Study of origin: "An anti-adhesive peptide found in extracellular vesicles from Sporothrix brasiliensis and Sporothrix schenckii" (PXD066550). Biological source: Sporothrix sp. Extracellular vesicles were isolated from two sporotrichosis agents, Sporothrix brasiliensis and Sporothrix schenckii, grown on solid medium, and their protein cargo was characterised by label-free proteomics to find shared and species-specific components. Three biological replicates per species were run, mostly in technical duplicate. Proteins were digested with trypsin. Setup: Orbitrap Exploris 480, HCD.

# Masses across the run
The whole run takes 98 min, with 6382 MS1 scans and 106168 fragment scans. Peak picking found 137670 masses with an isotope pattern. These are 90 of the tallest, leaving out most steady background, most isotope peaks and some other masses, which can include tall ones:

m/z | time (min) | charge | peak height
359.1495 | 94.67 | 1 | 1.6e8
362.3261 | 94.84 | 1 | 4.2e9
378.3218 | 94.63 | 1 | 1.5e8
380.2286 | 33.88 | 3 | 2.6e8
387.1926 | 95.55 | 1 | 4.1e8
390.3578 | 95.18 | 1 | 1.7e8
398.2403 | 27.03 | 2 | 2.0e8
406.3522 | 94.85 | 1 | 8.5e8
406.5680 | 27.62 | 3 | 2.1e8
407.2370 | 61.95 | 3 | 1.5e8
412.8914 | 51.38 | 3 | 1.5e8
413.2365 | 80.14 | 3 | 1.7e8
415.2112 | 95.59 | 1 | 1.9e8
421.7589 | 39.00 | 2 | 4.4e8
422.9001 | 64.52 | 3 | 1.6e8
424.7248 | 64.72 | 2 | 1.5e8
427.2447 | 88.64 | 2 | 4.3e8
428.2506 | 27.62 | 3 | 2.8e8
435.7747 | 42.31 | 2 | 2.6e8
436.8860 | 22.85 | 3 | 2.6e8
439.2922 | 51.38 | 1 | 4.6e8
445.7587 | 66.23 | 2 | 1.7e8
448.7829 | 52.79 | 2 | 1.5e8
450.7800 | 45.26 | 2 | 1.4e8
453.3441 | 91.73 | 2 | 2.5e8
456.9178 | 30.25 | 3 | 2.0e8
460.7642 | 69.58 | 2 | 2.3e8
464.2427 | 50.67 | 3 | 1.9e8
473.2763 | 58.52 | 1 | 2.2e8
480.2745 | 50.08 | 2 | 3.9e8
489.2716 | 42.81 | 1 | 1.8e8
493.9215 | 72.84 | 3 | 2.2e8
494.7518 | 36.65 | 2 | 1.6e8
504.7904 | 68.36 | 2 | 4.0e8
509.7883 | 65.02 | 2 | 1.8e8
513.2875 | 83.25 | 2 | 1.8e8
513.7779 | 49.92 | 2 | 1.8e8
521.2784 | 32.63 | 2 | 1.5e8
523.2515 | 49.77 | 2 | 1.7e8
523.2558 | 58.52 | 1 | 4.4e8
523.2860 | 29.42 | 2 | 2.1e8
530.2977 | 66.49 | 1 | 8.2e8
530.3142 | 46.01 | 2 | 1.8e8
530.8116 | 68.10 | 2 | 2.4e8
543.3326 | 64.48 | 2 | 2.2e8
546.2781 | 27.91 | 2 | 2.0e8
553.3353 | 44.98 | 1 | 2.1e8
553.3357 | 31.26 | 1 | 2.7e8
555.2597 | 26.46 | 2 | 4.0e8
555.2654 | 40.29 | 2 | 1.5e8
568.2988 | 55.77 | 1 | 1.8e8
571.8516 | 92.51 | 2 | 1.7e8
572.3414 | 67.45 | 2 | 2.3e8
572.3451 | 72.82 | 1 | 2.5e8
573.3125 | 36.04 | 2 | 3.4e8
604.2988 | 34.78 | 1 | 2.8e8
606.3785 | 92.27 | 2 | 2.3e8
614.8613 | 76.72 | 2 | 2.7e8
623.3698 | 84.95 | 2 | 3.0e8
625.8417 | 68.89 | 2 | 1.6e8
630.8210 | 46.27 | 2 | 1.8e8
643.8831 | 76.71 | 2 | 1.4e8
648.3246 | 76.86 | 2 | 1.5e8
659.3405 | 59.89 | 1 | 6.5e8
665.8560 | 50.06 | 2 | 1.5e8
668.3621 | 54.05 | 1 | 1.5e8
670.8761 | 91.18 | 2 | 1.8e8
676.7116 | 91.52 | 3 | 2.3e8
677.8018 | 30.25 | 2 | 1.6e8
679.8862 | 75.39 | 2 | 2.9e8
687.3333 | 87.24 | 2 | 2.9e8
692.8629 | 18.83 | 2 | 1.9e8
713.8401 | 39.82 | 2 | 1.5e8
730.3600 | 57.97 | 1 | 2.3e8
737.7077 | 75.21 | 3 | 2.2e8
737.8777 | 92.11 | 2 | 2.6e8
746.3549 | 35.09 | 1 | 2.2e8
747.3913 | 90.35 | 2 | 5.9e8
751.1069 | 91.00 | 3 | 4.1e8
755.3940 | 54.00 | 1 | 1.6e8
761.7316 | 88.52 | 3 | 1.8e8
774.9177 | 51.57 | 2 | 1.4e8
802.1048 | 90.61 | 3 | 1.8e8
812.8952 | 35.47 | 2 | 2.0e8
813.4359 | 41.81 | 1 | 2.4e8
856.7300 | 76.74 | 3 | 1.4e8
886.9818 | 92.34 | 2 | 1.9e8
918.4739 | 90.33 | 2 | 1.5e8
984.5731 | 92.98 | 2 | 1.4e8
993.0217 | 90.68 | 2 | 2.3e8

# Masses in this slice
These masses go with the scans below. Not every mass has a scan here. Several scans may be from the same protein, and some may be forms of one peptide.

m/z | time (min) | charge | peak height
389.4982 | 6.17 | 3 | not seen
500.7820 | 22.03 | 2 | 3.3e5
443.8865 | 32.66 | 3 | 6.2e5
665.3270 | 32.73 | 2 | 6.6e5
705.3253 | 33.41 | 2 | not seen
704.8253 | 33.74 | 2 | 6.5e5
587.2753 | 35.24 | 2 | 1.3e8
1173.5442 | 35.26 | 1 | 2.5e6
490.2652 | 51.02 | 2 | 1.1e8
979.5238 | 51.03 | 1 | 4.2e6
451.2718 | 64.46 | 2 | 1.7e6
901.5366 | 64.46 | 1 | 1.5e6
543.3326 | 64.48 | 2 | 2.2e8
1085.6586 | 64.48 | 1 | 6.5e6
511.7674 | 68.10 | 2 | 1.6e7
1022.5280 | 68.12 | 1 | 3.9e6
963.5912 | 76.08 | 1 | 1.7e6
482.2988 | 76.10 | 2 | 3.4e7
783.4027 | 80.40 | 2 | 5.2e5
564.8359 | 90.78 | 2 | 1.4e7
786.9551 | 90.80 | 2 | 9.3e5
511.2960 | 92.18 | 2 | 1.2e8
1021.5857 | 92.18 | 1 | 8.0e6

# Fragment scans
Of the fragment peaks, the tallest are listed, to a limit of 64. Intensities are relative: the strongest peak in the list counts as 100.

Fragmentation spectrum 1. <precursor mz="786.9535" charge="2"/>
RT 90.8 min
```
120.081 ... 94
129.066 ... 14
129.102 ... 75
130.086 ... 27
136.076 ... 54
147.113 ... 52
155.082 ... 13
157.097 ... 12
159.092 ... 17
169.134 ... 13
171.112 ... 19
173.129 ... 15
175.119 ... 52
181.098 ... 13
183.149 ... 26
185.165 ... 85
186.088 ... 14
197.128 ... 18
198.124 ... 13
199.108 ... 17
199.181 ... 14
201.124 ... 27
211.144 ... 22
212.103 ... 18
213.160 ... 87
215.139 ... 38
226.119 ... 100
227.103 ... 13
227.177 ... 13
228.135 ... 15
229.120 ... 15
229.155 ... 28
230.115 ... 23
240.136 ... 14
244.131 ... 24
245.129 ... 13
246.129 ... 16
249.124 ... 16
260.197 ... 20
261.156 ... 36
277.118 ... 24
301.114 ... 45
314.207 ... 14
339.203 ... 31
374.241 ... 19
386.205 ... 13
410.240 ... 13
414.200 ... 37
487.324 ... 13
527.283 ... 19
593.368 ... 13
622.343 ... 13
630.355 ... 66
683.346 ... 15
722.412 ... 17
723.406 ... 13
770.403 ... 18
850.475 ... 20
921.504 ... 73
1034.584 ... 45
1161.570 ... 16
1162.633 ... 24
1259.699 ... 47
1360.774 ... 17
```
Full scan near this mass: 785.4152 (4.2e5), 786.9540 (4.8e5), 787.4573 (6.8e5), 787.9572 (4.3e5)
Assignments:
147.113 → y1+
260.197 → y2+
593.368 → y5+
722.412 → y6+
850.475 → y7+
921.504 → y8+
1034.584 → y9+
1259.699 → y11+
630.355 → y11++
213.160 → b2+
314.207 → b3+
129.102 → y1-H2O+
130.086 → y1-NH3+
185.165 → a2+
339.203 → internal PQI
410.240 → internal PQIA
120.081 → immonium F
Peptide call: LVTPQIAQEFSVLK, probability 0.99
From: Mitofusin (FZO1, A0ABP0B1U9, Sporothrix eucalyptigena)

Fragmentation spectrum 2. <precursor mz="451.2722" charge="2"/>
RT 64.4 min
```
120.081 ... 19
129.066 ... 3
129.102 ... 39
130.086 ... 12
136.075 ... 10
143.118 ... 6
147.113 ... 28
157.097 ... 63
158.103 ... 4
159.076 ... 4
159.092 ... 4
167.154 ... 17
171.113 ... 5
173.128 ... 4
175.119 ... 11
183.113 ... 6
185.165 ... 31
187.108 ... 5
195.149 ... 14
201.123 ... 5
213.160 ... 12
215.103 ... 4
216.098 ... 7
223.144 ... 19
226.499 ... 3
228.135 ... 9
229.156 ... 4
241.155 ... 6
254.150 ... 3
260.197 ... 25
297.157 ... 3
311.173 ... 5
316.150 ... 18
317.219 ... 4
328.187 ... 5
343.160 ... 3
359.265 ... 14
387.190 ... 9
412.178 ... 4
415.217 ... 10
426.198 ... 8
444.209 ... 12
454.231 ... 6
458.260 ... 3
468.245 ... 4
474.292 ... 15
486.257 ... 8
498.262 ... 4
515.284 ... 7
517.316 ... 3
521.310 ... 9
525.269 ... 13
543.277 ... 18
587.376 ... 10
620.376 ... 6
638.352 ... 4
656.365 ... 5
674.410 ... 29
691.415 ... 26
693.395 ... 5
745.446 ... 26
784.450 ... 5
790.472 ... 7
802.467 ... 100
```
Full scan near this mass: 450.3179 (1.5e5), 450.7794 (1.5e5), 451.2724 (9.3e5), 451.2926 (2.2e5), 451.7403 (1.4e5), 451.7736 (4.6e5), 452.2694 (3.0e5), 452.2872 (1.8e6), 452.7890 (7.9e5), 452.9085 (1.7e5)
Assignments:
147.113 → y1+
260.197 → y2+
359.265 → y3+
474.292 → y4+
587.376 → y5+
674.410 → y6+
745.446 → y7+
802.467 → y8+
157.097 → b2+
228.135 → b3+
543.277 → b6+
130.086 → y1-NH3+
784.450 → y8-H2O+
297.157 → b4-H2O+
525.269 → b6-H2O+
129.102 → a2+
515.284 → a6+
129.066 → internal GA
159.076 → internal AS
173.128 → internal SL-CO
183.113 → internal SL-H2O
185.165 → internal VI-CO
187.108 → internal DV-CO
201.123 → internal SL
213.160 → internal VI
215.103 → internal DV
216.098 → internal GAS
316.150 → internal SLD
328.187 → internal LDV
387.190 → internal ASLD
415.217 → internal SLDV
158.103 → b2+ iso1
Peptide call: VGASLDVIK, probability 0.99
From: 60S ribosomal protein L24 (RPL24, A0ABP0BJT9, Sporothrix eucalyptigena)

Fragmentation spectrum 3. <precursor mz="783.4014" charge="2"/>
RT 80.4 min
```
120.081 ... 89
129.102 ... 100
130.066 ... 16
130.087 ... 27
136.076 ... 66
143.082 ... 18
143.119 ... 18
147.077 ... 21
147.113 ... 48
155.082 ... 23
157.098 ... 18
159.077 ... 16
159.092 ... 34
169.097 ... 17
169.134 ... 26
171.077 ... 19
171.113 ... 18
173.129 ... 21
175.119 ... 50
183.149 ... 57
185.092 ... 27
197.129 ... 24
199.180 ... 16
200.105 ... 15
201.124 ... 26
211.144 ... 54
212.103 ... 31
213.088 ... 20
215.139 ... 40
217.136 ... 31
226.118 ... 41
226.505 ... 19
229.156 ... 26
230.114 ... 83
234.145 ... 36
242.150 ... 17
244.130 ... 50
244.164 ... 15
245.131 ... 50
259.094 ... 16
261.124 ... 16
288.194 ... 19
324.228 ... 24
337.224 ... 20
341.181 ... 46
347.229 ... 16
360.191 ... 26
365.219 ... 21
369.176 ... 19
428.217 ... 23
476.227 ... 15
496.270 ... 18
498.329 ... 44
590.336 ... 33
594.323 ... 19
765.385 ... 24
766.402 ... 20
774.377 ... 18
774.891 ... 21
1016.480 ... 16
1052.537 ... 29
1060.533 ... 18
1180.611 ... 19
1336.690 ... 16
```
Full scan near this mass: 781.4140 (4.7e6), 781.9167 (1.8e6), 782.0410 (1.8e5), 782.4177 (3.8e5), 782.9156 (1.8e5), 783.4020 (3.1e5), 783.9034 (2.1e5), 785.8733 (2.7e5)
Assignments:
147.113 → y1+
234.145 → y2+
347.229 → y3+
590.336 → y5+
1052.537 → y9+
1180.611 → y10+
1336.690 → y12+
230.114 → b2+
129.102 → y1-H2O+
130.087 → y1-NH3+
212.103 → b2-H2O+
213.088 → b2-NH3+
369.176 → b4-NH3+
774.891 → precursor-NH3++
120.081 → immonium F
159.092 → immonium W
Peptide call: QTGVQSFEVGWISK, probability 0.99
From: ATP-dependent RNA helicase DHR1 (ECM16, A0ABP0DAK4, Sporothrix epigloea)

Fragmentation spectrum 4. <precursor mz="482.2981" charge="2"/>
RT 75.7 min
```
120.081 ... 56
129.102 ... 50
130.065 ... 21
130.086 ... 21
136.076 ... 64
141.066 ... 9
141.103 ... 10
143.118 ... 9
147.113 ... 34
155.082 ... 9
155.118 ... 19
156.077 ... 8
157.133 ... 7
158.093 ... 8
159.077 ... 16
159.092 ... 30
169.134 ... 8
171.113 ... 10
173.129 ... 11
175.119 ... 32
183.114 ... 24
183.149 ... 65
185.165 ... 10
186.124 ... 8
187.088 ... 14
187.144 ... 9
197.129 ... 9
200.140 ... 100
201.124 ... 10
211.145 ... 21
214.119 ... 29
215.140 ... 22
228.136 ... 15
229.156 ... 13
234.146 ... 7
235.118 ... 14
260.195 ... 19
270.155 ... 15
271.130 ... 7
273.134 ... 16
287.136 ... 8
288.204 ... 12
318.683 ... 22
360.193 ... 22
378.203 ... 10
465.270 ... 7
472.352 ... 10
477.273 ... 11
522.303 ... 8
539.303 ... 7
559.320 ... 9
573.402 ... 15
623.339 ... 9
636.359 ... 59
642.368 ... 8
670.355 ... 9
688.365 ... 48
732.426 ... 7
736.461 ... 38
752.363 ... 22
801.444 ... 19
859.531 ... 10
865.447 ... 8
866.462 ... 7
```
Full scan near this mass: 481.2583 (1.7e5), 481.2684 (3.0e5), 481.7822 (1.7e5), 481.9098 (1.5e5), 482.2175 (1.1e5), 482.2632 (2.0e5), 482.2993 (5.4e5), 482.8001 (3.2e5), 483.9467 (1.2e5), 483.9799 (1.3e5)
Assignments:
147.113 → y1+
260.195 → y2+
472.352 → y4+
573.402 → y5+
736.461 → y6+
228.136 → b2+
129.102 → y1-H2O+
130.086 → y1-NH3+
200.140 → a2+
360.193 → internal LYT-H2O
378.203 → internal LYT
477.273 → internal YTLV
136.076 → immonium Y
Peptide call: NLYTLVLK, probability 0.98
From: 60S ribosomal protein L38 (RPL38, A0ABP0BGU5, Sporothrix eucalyptigena)

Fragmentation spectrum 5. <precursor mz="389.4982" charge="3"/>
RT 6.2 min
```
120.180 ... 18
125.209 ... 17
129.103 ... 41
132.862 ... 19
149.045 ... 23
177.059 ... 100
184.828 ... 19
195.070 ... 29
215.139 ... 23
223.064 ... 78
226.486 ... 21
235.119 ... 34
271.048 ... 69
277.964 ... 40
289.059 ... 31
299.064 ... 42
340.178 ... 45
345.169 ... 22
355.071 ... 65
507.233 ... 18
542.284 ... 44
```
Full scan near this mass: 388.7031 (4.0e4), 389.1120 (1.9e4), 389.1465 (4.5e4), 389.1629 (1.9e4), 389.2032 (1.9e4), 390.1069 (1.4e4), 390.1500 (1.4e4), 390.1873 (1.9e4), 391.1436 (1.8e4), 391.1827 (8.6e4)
Assignments: none made
Peptide call: no peptide assigned

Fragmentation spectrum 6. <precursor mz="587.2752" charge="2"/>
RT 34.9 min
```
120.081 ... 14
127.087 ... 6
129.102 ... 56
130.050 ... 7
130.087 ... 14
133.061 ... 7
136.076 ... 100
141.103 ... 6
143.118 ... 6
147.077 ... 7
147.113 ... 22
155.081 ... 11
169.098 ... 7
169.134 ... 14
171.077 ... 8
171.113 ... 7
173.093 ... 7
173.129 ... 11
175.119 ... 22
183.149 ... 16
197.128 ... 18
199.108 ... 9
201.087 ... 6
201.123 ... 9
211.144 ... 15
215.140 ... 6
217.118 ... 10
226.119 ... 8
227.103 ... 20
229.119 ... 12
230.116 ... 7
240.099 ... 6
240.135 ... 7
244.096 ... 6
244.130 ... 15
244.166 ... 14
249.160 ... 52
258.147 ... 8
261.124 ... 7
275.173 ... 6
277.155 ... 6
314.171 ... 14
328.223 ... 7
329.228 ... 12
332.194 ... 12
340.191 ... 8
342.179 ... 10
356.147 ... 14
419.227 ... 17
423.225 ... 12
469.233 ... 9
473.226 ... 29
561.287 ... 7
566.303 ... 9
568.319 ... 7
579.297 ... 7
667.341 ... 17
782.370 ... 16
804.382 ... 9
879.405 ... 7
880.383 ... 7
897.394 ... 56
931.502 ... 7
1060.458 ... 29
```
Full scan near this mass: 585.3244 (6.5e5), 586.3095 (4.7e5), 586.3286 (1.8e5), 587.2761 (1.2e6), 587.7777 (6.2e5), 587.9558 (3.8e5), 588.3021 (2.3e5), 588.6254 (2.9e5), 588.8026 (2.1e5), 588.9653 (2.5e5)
Assignments:
147.113 → y1+
275.173 → y2+
332.194 → y3+
419.227 → y4+
667.341 → y6+
782.370 → y7+
897.394 → y8+
1060.458 → y9+
277.155 → b2+
129.102 → y1-H2O+
130.087 → y1-NH3+
258.147 → y2-NH3+
249.160 → a2+
120.081 → immonium F
136.076 → immonium Y
Peptide call: IYDDTFSGQK, probability 0.99
From: 60S ribosomal protein L24 (RPL24, A0ABP0BJT9, Sporothrix eucalyptigena)

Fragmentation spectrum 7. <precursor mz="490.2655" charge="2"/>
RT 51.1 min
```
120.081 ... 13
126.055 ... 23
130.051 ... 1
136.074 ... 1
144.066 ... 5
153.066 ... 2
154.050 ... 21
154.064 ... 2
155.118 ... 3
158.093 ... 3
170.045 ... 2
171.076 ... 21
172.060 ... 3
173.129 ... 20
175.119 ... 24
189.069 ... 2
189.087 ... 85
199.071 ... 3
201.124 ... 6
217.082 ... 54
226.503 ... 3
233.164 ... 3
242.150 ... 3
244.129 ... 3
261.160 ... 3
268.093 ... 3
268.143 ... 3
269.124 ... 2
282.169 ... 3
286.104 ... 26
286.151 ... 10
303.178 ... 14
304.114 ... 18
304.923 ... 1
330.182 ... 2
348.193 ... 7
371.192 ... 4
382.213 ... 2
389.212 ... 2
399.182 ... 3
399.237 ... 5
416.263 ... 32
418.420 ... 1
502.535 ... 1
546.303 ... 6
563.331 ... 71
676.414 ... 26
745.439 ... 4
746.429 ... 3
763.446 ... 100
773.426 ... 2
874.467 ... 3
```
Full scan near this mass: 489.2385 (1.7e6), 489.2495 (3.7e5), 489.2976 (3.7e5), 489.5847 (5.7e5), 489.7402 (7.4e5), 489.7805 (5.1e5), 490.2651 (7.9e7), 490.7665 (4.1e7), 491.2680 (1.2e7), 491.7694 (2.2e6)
Assignments:
175.119 → y1+
303.178 → y2+
416.263 → y3+
563.331 → y4+
282.169 → y4++
676.414 → y5+
763.446 → y6+
217.082 → b2+
304.114 → b3+
158.093 → y1-NH3+
286.151 → y2-NH3+
399.237 → y3-NH3+
546.303 → y4-NH3+
745.439 → y6-H2O+
199.071 → b2-H2O+
286.104 → b3-H2O+
189.087 → a2+
173.129 → internal SL-CO
201.124 → internal SL
233.164 → internal LF-CO
242.150 → internal LQ
261.160 → internal LF
330.182 → internal SLF-H2O
348.193 → internal SLF
120.081 → immonium F
Peptide call: SESLFLQR, probability 0.99
From: 60S ribosomal protein L24 (RPL24, A0ABP0BJT9, Sporothrix eucalyptigena)

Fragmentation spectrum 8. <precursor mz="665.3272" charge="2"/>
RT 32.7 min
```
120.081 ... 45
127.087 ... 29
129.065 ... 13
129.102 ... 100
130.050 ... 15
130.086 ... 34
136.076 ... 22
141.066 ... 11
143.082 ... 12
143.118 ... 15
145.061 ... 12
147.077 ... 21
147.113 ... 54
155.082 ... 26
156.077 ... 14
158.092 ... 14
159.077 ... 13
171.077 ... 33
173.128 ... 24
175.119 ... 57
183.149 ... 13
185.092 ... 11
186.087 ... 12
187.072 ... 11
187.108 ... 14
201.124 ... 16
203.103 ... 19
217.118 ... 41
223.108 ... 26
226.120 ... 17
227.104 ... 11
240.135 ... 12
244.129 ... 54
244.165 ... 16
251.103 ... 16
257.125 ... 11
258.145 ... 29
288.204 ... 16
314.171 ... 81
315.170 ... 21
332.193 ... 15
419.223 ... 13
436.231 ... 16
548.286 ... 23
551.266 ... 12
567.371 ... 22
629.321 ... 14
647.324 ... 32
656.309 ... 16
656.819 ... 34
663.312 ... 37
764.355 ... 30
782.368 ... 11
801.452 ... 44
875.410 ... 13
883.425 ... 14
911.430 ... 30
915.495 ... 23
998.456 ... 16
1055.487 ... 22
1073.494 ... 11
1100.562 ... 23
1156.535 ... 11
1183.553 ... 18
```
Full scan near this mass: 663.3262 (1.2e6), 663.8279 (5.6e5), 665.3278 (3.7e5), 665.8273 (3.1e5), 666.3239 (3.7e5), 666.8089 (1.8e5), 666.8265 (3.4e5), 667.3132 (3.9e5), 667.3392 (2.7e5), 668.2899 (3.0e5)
Compared with scan 6, this peptide measures about 156.10 Da heavier. Shared peaks include scan 6's y1+, y3+, y4+ and y7+.
Assignments:
147.113 → y1+
332.193 → y3+
419.223 → y4+
782.368 → y7+
548.286 → b4+
663.312 → b5+
764.355 → b6+
911.430 → b7+
998.456 → b8+
1055.487 → b9+
1183.553 → b10+
129.102 → y1-H2O+
130.086 → y1-NH3+
258.145 → y2-NH3+
315.170 → y3-NH3+
1156.535 → y10-NH3+
656.309 → precursor-H2O++
656.819 → precursor-NH3++
120.081 → immonium F
136.076 → immonium Y
Peptide call: RIYDDTFSGQK, probability 0.99
From: 60S ribosomal protein L24 (RPL24, A0ABP0BJT9, Sporothrix eucalyptigena)

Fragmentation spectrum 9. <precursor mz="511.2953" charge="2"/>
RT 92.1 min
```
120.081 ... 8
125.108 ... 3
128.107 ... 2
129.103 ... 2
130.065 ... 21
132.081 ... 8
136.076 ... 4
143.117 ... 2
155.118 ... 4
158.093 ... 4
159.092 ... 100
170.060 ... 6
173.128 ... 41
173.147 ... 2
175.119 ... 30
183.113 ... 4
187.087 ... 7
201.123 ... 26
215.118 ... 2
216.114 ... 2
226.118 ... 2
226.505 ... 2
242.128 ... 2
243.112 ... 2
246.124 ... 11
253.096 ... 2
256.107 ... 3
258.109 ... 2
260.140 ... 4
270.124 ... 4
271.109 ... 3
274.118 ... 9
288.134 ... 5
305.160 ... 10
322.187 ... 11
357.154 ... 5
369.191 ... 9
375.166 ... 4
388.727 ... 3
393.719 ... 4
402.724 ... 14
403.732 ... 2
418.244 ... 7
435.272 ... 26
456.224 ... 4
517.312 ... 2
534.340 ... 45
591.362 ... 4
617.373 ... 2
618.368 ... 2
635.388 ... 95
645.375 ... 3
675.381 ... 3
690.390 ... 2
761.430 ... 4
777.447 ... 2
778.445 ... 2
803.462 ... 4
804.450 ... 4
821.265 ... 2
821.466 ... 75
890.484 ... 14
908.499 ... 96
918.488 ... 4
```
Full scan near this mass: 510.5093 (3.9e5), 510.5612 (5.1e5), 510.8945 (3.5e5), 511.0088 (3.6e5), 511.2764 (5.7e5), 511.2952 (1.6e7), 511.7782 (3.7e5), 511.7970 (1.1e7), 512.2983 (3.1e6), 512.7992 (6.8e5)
Assignments:
175.119 → y1+
322.187 → y2+
435.272 → y3+
534.340 → y4+
635.388 → y5+
821.466 → y6+
908.499 → y7+
201.123 → b2+
158.093 → y1-NH3+
305.160 → y2-NH3+
418.244 → y3-NH3+
517.312 → y4-NH3+
617.373 → y5-H2O+
803.462 → y6-H2O+
402.724 → y6-NH3++
890.484 → y7-H2O+
183.113 → b2-H2O+
369.191 → b3-H2O+
173.128 → a2+
246.124 → internal SW-CO
256.107 → internal SW-H2O
260.140 → internal WT-CO
270.124 → internal WT-H2O
274.118 → internal SW
288.134 → internal WT
357.154 → internal SWT-H2O
375.166 → internal SWT
120.081 → immonium F
159.092 → immonium W
Peptide call: ISWTVLFR, probability 0.99
From: 60S ribosomal protein L24 (RPL24, A0ABP0BJT9, Sporothrix eucalyptigena)

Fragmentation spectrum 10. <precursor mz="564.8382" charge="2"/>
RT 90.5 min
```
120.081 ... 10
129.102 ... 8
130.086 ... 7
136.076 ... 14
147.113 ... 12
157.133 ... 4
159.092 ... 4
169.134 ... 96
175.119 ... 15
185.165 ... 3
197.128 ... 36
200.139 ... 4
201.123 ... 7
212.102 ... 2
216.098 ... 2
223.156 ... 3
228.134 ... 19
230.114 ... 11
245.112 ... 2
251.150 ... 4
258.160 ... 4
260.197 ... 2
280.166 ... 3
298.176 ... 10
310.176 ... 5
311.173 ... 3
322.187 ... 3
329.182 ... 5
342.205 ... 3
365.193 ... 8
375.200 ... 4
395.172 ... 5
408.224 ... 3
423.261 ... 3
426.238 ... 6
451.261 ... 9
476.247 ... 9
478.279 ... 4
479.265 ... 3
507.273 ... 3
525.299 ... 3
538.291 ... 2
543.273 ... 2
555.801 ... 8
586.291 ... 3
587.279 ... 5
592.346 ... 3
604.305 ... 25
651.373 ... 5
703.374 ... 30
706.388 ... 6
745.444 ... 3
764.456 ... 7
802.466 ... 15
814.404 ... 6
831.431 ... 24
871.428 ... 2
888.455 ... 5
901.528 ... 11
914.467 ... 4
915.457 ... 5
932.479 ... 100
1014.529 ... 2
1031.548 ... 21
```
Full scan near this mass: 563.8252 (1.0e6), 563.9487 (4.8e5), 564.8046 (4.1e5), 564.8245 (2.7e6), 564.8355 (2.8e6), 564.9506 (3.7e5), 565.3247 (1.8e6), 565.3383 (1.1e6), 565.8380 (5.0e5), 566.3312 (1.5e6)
Assignments:
147.113 → y1+
260.197 → y2+
745.444 → y7+
802.466 → y8+
901.528 → y9+
228.134 → b2+
129.102 → y1-H2O+
130.086 → y1-NH3+
200.139 → a2+
Peptide call: (+43.01)-AIVGASLDVIK, probability 0.35 or anything else, probability 0.65
From: 60S ribosomal protein L24 (RPL24, A0ABP0BJT9, Sporothrix eucalyptigena), if the peptide is right

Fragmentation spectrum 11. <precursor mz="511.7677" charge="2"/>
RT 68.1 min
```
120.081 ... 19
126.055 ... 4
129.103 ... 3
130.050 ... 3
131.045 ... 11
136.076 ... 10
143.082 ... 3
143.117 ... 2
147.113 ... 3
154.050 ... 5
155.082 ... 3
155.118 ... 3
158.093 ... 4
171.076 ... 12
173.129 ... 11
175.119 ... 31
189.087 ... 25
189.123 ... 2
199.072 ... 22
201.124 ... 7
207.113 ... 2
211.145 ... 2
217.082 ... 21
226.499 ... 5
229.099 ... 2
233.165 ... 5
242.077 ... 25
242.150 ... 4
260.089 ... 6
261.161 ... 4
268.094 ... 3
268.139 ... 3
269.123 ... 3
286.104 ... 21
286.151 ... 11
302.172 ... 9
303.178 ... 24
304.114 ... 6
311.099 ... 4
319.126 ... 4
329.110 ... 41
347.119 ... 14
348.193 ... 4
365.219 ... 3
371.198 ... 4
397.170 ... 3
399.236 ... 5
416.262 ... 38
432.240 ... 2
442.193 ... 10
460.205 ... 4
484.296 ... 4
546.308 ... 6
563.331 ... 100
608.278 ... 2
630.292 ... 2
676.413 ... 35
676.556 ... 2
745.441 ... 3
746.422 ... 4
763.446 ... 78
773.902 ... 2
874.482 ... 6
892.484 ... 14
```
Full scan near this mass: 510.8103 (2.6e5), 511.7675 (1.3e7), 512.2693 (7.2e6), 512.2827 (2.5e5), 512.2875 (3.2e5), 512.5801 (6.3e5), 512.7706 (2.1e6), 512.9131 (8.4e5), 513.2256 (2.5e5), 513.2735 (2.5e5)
Relative to scan 7, the neutral mass is about 43.00 Da heavier. The peaks in common include scan 7's y1+, y2+, y3+, y4+, y5+ and y6+. Moved by the same mass: scan 7's b2+ to 260.089, b3+ to 347.119.
Assignments:
175.119 → y1+
303.178 → y2+
416.262 → y3+
563.331 → y4+
676.413 → y5+
763.446 → y6+
892.484 → y7+
131.045 → b1+
260.089 → b2+
347.119 → b3+
460.205 → b4+
158.093 → y1-NH3+
286.151 → y2-NH3+
399.236 → y3-NH3+
546.308 → y4-NH3+
745.441 → y6-H2O+
746.422 → y6-NH3+
874.482 → y7-H2O+
242.077 → b2-H2O+
329.110 → b3-H2O+
442.193 → b4-H2O+
319.126 → a3+
173.129 → internal SL-CO
189.087 → internal ES-CO
199.072 → internal ES-H2O
201.124 → internal SL
217.082 → internal ES
233.165 → internal LF-CO
242.150 → internal LQ
261.161 → internal LF
348.193 → internal SLF
120.081 → immonium F
Peptide call: (+43.01)-SESLFLQR, probability 0.90
From: 60S ribosomal protein L24 (RPL24, A0ABP0BJT9, Sporothrix eucalyptigena)

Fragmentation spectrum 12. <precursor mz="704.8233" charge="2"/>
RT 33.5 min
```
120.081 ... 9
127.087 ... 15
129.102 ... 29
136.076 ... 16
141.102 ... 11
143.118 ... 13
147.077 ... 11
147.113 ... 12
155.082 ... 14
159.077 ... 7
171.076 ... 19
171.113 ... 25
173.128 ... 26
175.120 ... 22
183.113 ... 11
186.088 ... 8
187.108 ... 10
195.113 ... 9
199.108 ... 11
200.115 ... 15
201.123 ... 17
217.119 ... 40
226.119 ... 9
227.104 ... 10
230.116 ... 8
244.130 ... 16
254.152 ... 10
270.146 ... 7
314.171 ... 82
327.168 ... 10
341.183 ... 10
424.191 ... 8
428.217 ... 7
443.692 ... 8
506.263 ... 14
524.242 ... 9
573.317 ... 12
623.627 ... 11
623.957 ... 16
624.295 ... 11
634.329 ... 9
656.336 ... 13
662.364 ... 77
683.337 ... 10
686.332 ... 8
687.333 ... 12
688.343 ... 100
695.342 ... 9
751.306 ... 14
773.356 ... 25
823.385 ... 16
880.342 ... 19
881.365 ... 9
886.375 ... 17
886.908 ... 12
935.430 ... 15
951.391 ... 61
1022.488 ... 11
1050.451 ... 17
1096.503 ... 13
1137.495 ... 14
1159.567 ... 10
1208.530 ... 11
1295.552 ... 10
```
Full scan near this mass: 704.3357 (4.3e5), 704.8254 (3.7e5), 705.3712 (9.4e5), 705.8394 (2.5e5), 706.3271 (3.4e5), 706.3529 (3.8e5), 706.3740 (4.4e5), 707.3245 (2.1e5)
Assignments:
175.120 → y1+
751.306 → y6+
880.342 → y7+
951.391 → y8+
1050.451 → y9+
1137.495 → y10+
1208.530 → y11+
1295.552 → y12+
201.123 → b2+
183.113 → b2-H2O+
254.152 → b3-H2O+
341.183 → b4-H2O+
173.128 → a2+
Peptide call: ISASVAEC(+57.02)EESAR, probability 0.99
From: Mitofusin (FZO1, A0ABP0B1U9, Sporothrix eucalyptigena)

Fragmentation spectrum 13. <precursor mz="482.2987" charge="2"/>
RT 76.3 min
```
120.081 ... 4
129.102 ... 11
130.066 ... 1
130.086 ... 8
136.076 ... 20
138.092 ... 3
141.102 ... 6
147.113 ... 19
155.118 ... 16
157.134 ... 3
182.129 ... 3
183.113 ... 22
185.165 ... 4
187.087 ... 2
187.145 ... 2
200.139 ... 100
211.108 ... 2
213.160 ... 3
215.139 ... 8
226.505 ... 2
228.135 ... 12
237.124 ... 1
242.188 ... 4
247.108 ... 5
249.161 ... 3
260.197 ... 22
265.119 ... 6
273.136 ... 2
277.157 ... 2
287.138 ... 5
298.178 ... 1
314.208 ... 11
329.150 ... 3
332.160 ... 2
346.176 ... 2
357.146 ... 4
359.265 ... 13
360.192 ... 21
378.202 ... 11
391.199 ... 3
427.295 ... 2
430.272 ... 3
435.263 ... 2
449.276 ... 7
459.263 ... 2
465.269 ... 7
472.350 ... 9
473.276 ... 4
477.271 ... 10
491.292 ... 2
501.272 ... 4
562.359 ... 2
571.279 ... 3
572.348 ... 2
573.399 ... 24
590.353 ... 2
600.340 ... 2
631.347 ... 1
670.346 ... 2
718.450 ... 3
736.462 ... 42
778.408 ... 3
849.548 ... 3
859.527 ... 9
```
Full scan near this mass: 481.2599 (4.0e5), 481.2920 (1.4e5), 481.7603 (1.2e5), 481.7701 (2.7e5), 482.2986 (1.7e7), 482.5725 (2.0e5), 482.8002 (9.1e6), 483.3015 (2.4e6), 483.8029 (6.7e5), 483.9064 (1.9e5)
The same precursor as scan 4. Shared peaks include scan 4's b2+, y1+, y2+, y4+, y5+ and y6+.
Assignments:
147.113 → y1+
260.197 → y2+
359.265 → y3+
472.350 → y4+
573.399 → y5+
736.462 → y6+
849.548 → y7+
228.135 → b2+
391.199 → b3+
129.102 → y1-H2O+
130.086 → y1-NH3+
242.188 → y2-H2O+
718.450 → y6-H2O+
211.108 → b2-NH3+
200.139 → a2+
185.165 → internal LV-CO
187.145 → internal TL-CO
213.160 → internal LV
215.139 → internal TL
237.124 → internal YT-CO
247.108 → internal YT-H2O
249.161 → internal LY-CO
265.119 → internal YT
277.157 → internal LY
314.208 → internal TLV
360.192 → internal LYT-H2O
378.202 → internal LYT
427.295 → internal TLVL
477.271 → internal YTLV
136.076 → immonium Y
Peptide call: NLYTLVLK, probability 0.99
From: 60S ribosomal protein L38 (RPL38, A0ABP0BGU5, Sporothrix eucalyptigena)

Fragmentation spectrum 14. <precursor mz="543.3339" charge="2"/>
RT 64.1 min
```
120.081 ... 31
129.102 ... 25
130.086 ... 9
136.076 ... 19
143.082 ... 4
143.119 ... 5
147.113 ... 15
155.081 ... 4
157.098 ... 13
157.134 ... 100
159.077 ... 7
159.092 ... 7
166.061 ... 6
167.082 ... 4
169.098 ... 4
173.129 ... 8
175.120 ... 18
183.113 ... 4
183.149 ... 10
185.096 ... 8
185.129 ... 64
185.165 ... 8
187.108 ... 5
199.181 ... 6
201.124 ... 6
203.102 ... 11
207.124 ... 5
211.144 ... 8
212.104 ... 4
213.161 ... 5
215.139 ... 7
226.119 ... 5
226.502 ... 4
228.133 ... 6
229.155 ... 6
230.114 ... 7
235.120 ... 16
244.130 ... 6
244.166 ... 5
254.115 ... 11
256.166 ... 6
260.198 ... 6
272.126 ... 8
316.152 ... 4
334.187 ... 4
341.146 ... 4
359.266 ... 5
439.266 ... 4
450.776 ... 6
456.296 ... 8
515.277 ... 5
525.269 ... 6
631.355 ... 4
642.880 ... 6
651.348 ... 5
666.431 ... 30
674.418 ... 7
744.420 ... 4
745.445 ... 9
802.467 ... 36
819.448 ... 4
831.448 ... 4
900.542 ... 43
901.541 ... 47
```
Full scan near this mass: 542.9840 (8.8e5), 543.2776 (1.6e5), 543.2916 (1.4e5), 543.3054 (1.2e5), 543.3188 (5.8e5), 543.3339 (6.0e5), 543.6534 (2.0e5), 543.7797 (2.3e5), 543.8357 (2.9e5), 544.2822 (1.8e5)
Compared with scan 2, this peptide measures about 184.12 Da heavier. The two peak together, so the shorter may have broken off the longer in the ion source. The peaks in common include that scan's y1+, y2+, y3+, y6+, y7+ and y8+.
Assignments:
147.113 → y1+
260.198 → y2+
359.266 → y3+
674.418 → y6+
745.445 → y7+
802.467 → y8+
901.541 → y9+
185.129 → b2+
129.102 → y1-H2O+
130.086 → y1-NH3+
157.134 → a2+
228.133 → internal VGA
316.152 → internal SLD
Peptide call: AIVGASLDVIK, probability 0.99
From: 60S ribosomal protein L24 (RPL24, A0ABP0BJT9, Sporothrix eucalyptigena)

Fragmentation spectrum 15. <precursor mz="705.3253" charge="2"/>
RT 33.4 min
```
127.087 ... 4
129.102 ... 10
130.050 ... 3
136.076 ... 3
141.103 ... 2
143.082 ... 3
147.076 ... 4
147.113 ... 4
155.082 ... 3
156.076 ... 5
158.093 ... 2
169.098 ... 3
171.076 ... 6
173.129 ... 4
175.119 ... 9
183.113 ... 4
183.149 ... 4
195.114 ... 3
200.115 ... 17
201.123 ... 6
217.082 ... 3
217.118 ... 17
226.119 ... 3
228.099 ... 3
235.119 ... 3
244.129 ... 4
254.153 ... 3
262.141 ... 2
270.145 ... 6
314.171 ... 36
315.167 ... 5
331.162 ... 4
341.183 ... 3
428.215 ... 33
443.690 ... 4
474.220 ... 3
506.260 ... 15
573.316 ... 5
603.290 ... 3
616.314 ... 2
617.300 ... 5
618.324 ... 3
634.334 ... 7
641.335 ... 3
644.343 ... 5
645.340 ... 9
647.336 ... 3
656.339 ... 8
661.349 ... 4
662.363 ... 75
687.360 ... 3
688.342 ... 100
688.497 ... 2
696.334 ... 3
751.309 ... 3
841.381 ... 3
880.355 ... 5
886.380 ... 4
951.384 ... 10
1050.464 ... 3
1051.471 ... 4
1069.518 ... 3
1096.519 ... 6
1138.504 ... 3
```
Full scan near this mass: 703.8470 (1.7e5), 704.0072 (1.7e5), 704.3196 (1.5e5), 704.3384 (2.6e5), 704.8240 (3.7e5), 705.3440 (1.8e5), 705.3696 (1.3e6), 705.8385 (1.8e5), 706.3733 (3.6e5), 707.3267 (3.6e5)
Assignments:
175.119 → y1+
751.309 → y6+
880.355 → y7+
951.384 → y8+
1050.464 → y9+
201.123 → b2+
158.093 → y1-NH3+
183.113 → b2-H2O+
254.153 → b3-H2O+
341.183 → b4-H2O+
173.129 → a2+
1051.471 → y9+ iso1
Peptide call: ISASVAEC(+57.02)EESAR with an M+1 precursor, probability 0.85 or anything else, probability 0.15
From: Mitofusin (FZO1, A0ABP0B1U9, Sporothrix eucalyptigena)

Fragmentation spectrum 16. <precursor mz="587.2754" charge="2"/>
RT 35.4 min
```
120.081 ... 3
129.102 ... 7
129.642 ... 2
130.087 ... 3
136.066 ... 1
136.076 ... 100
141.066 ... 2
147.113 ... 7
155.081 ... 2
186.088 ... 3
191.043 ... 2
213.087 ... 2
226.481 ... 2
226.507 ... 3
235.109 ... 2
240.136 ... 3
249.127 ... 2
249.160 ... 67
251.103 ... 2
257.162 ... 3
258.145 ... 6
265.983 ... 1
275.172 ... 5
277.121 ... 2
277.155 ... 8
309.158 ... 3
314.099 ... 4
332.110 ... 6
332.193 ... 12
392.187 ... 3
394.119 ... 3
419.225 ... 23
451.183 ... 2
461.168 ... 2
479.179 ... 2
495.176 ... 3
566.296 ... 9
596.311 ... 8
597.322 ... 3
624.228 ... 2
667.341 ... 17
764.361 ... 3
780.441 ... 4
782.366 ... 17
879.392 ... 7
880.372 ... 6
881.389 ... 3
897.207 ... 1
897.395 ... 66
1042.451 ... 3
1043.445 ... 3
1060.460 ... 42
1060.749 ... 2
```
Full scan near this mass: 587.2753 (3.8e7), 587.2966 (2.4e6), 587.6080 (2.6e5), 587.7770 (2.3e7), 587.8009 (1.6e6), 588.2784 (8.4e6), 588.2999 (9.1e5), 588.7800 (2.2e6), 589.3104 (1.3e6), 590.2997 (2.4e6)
The same precursor as scan 6. Recurring here: scan 6's y1+, y2+, y3+, y4+, y6+, y7+, y8+ and y9+.
Assignments:
147.113 → y1+
275.172 → y2+
332.193 → y3+
419.225 → y4+
566.296 → y5+
667.341 → y6+
782.366 → y7+
897.395 → y8+
1060.460 → y9+
277.155 → b2+
129.102 → y1-H2O+
130.087 → y1-NH3+
257.162 → y2-H2O+
258.145 → y2-NH3+
764.361 → y7-H2O+
879.392 → y8-H2O+
880.372 → y8-NH3+
1042.451 → y9-H2O+
249.160 → a2+
186.088 → internal GQ
235.109 → internal FS
314.099 → internal DDT-H2O
332.110 → internal DDT
451.183 → internal DTFS
479.179 → internal DDTF
495.176 → internal YDDT
120.081 → immonium F
136.076 → immonium Y
1043.445 → y9-H2O+ iso1
Peptide call: IYDDTFSGQK, probability 0.99
From: 60S ribosomal protein L24 (RPL24, A0ABP0BJT9, Sporothrix eucalyptigena)

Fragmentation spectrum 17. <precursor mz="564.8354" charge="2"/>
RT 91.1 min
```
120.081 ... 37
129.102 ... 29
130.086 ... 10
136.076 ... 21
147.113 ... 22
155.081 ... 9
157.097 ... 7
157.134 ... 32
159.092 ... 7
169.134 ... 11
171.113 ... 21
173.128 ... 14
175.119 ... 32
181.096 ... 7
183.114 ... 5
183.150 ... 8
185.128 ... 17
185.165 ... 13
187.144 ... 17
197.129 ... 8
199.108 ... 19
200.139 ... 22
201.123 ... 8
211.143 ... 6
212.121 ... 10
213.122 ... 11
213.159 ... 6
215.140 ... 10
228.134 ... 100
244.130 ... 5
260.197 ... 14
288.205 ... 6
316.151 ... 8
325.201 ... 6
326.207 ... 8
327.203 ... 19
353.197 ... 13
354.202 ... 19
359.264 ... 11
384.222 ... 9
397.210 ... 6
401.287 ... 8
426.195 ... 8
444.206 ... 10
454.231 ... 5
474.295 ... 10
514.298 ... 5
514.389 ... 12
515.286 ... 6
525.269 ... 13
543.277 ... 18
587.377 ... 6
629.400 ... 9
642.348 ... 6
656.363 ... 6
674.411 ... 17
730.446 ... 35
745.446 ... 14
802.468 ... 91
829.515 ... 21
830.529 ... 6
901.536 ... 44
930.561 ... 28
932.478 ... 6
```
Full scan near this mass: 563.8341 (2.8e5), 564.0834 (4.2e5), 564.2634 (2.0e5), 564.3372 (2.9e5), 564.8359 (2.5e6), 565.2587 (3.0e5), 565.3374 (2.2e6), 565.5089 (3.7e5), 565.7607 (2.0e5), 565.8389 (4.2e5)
Relative to scan 14, the neutral mass is about 43.00 Da heavier. Recurring here: that scan's y1+, y2+, y3+, y6+, y7+, y8+ and y9+. Moved by the same mass: scan 14's b2+ to 228.134.
Assignments:
147.113 → y1+
260.197 → y2+
359.264 → y3+
474.295 → y4+
587.377 → y5+
674.411 → y6+
745.446 → y7+
802.468 → y8+
901.536 → y9+
228.134 → b2+
327.203 → b3+
384.222 → b4+
129.102 → y1-H2O+
130.086 → y1-NH3+
200.139 → a2+
316.151 → internal SLD
Peptide call: (+43.01)-AIVGASLDVIK, probability 0.85 or anything else, probability 0.15
From: 60S ribosomal protein L24 (RPL24, A0ABP0BJT9, Sporothrix eucalyptigena)

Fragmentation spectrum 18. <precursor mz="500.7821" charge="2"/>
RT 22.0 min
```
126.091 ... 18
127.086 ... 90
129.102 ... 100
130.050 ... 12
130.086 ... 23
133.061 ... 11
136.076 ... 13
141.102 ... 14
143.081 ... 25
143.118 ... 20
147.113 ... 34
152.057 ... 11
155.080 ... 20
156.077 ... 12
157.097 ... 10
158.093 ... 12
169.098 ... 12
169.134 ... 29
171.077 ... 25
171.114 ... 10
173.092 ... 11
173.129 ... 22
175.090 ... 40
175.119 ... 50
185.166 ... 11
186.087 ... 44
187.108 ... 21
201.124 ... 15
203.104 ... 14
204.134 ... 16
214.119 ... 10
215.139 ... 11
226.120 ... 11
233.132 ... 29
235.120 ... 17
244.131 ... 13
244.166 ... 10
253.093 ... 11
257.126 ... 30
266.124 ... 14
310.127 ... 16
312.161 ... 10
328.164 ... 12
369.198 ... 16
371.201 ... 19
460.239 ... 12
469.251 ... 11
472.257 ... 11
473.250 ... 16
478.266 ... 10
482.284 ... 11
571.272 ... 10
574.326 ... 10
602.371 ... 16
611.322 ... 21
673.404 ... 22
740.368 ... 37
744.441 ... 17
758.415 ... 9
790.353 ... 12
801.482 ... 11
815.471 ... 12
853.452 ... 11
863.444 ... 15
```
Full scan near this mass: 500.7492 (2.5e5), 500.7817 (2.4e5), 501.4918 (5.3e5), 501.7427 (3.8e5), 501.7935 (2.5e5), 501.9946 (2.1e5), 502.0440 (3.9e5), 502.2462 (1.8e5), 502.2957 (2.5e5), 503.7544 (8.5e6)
Assignments:
147.113 → y1+
602.371 → y6+
673.404 → y7+
744.441 → y8+
815.471 → y9+
186.087 → b2+
257.126 → b3+
328.164 → b4+
129.102 → y1-H2O+
130.086 → y1-NH3+
158.093 → a2+
Peptide call: (+43.01)-AAAAAAAANKK, probability 0.80 or anything else, probability 0.20
From: Eukaryotic translation initiation factor 3 subunit J (HCR1, A0ABP0AU09, Sporothrix eucalyptigena), if the peptide is right

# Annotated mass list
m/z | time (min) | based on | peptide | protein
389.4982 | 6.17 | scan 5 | unlabelled | -
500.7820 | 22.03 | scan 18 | (+43.01)-AAAAAAAANKK (uncertain) | HCR1, if the peptide is right
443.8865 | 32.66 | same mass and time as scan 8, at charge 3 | RIYDDTFSGQK | RPL24
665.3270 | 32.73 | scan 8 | RIYDDTFSGQK | RPL24
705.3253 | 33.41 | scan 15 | ISASVAEC(+57.02)EESAR with an M+1 precursor | FZO1
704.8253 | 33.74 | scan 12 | ISASVAEC(+57.02)EESAR | FZO1
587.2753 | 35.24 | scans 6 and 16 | IYDDTFSGQK | RPL24
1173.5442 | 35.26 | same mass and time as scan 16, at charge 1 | IYDDTFSGQK | RPL24
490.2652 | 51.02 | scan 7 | SESLFLQR | RPL24
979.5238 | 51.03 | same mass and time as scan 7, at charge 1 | SESLFLQR | RPL24
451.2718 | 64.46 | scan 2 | VGASLDVIK | RPL24
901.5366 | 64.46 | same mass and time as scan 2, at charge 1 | VGASLDVIK | RPL24
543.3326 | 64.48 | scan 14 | AIVGASLDVIK | RPL24
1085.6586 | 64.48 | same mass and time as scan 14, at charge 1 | AIVGASLDVIK | RPL24
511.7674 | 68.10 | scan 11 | (+43.01)-SESLFLQR | RPL24
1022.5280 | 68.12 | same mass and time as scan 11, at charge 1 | (+43.01)-SESLFLQR | RPL24
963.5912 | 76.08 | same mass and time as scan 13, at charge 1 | NLYTLVLK | RPL38
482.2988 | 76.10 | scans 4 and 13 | NLYTLVLK | RPL38
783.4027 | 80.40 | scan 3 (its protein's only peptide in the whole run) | QTGVQSFEVGWISK | ECM16 (rests on one peptide)
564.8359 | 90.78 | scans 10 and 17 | (+43.01)-AIVGASLDVIK | RPL24
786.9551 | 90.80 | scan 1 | LVTPQIAQEFSVLK | FZO1
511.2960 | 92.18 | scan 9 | ISWTVLFR | RPL24
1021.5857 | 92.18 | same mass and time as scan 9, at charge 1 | ISWTVLFR | RPL24

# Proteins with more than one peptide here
- Scans 1, 12 and 15: 2 peptides of Mitofusin (FZO1, A0ABP0B1U9, Sporothrix eucalyptigena). These scans cover residues 237-250 and 694-706 of its 937 residues.
- Scans 2, 6, 7, 8, 9, 11, 14, 16 and 17: 6 peptides of 60S ribosomal protein L24 (RPL24, A0ABP0BJT9, Sporothrix eucalyptigena). These scans cover residues 2-12, 36-43, 49-56 and 81-91 of its 160 residues. Scan 10 may belong here too.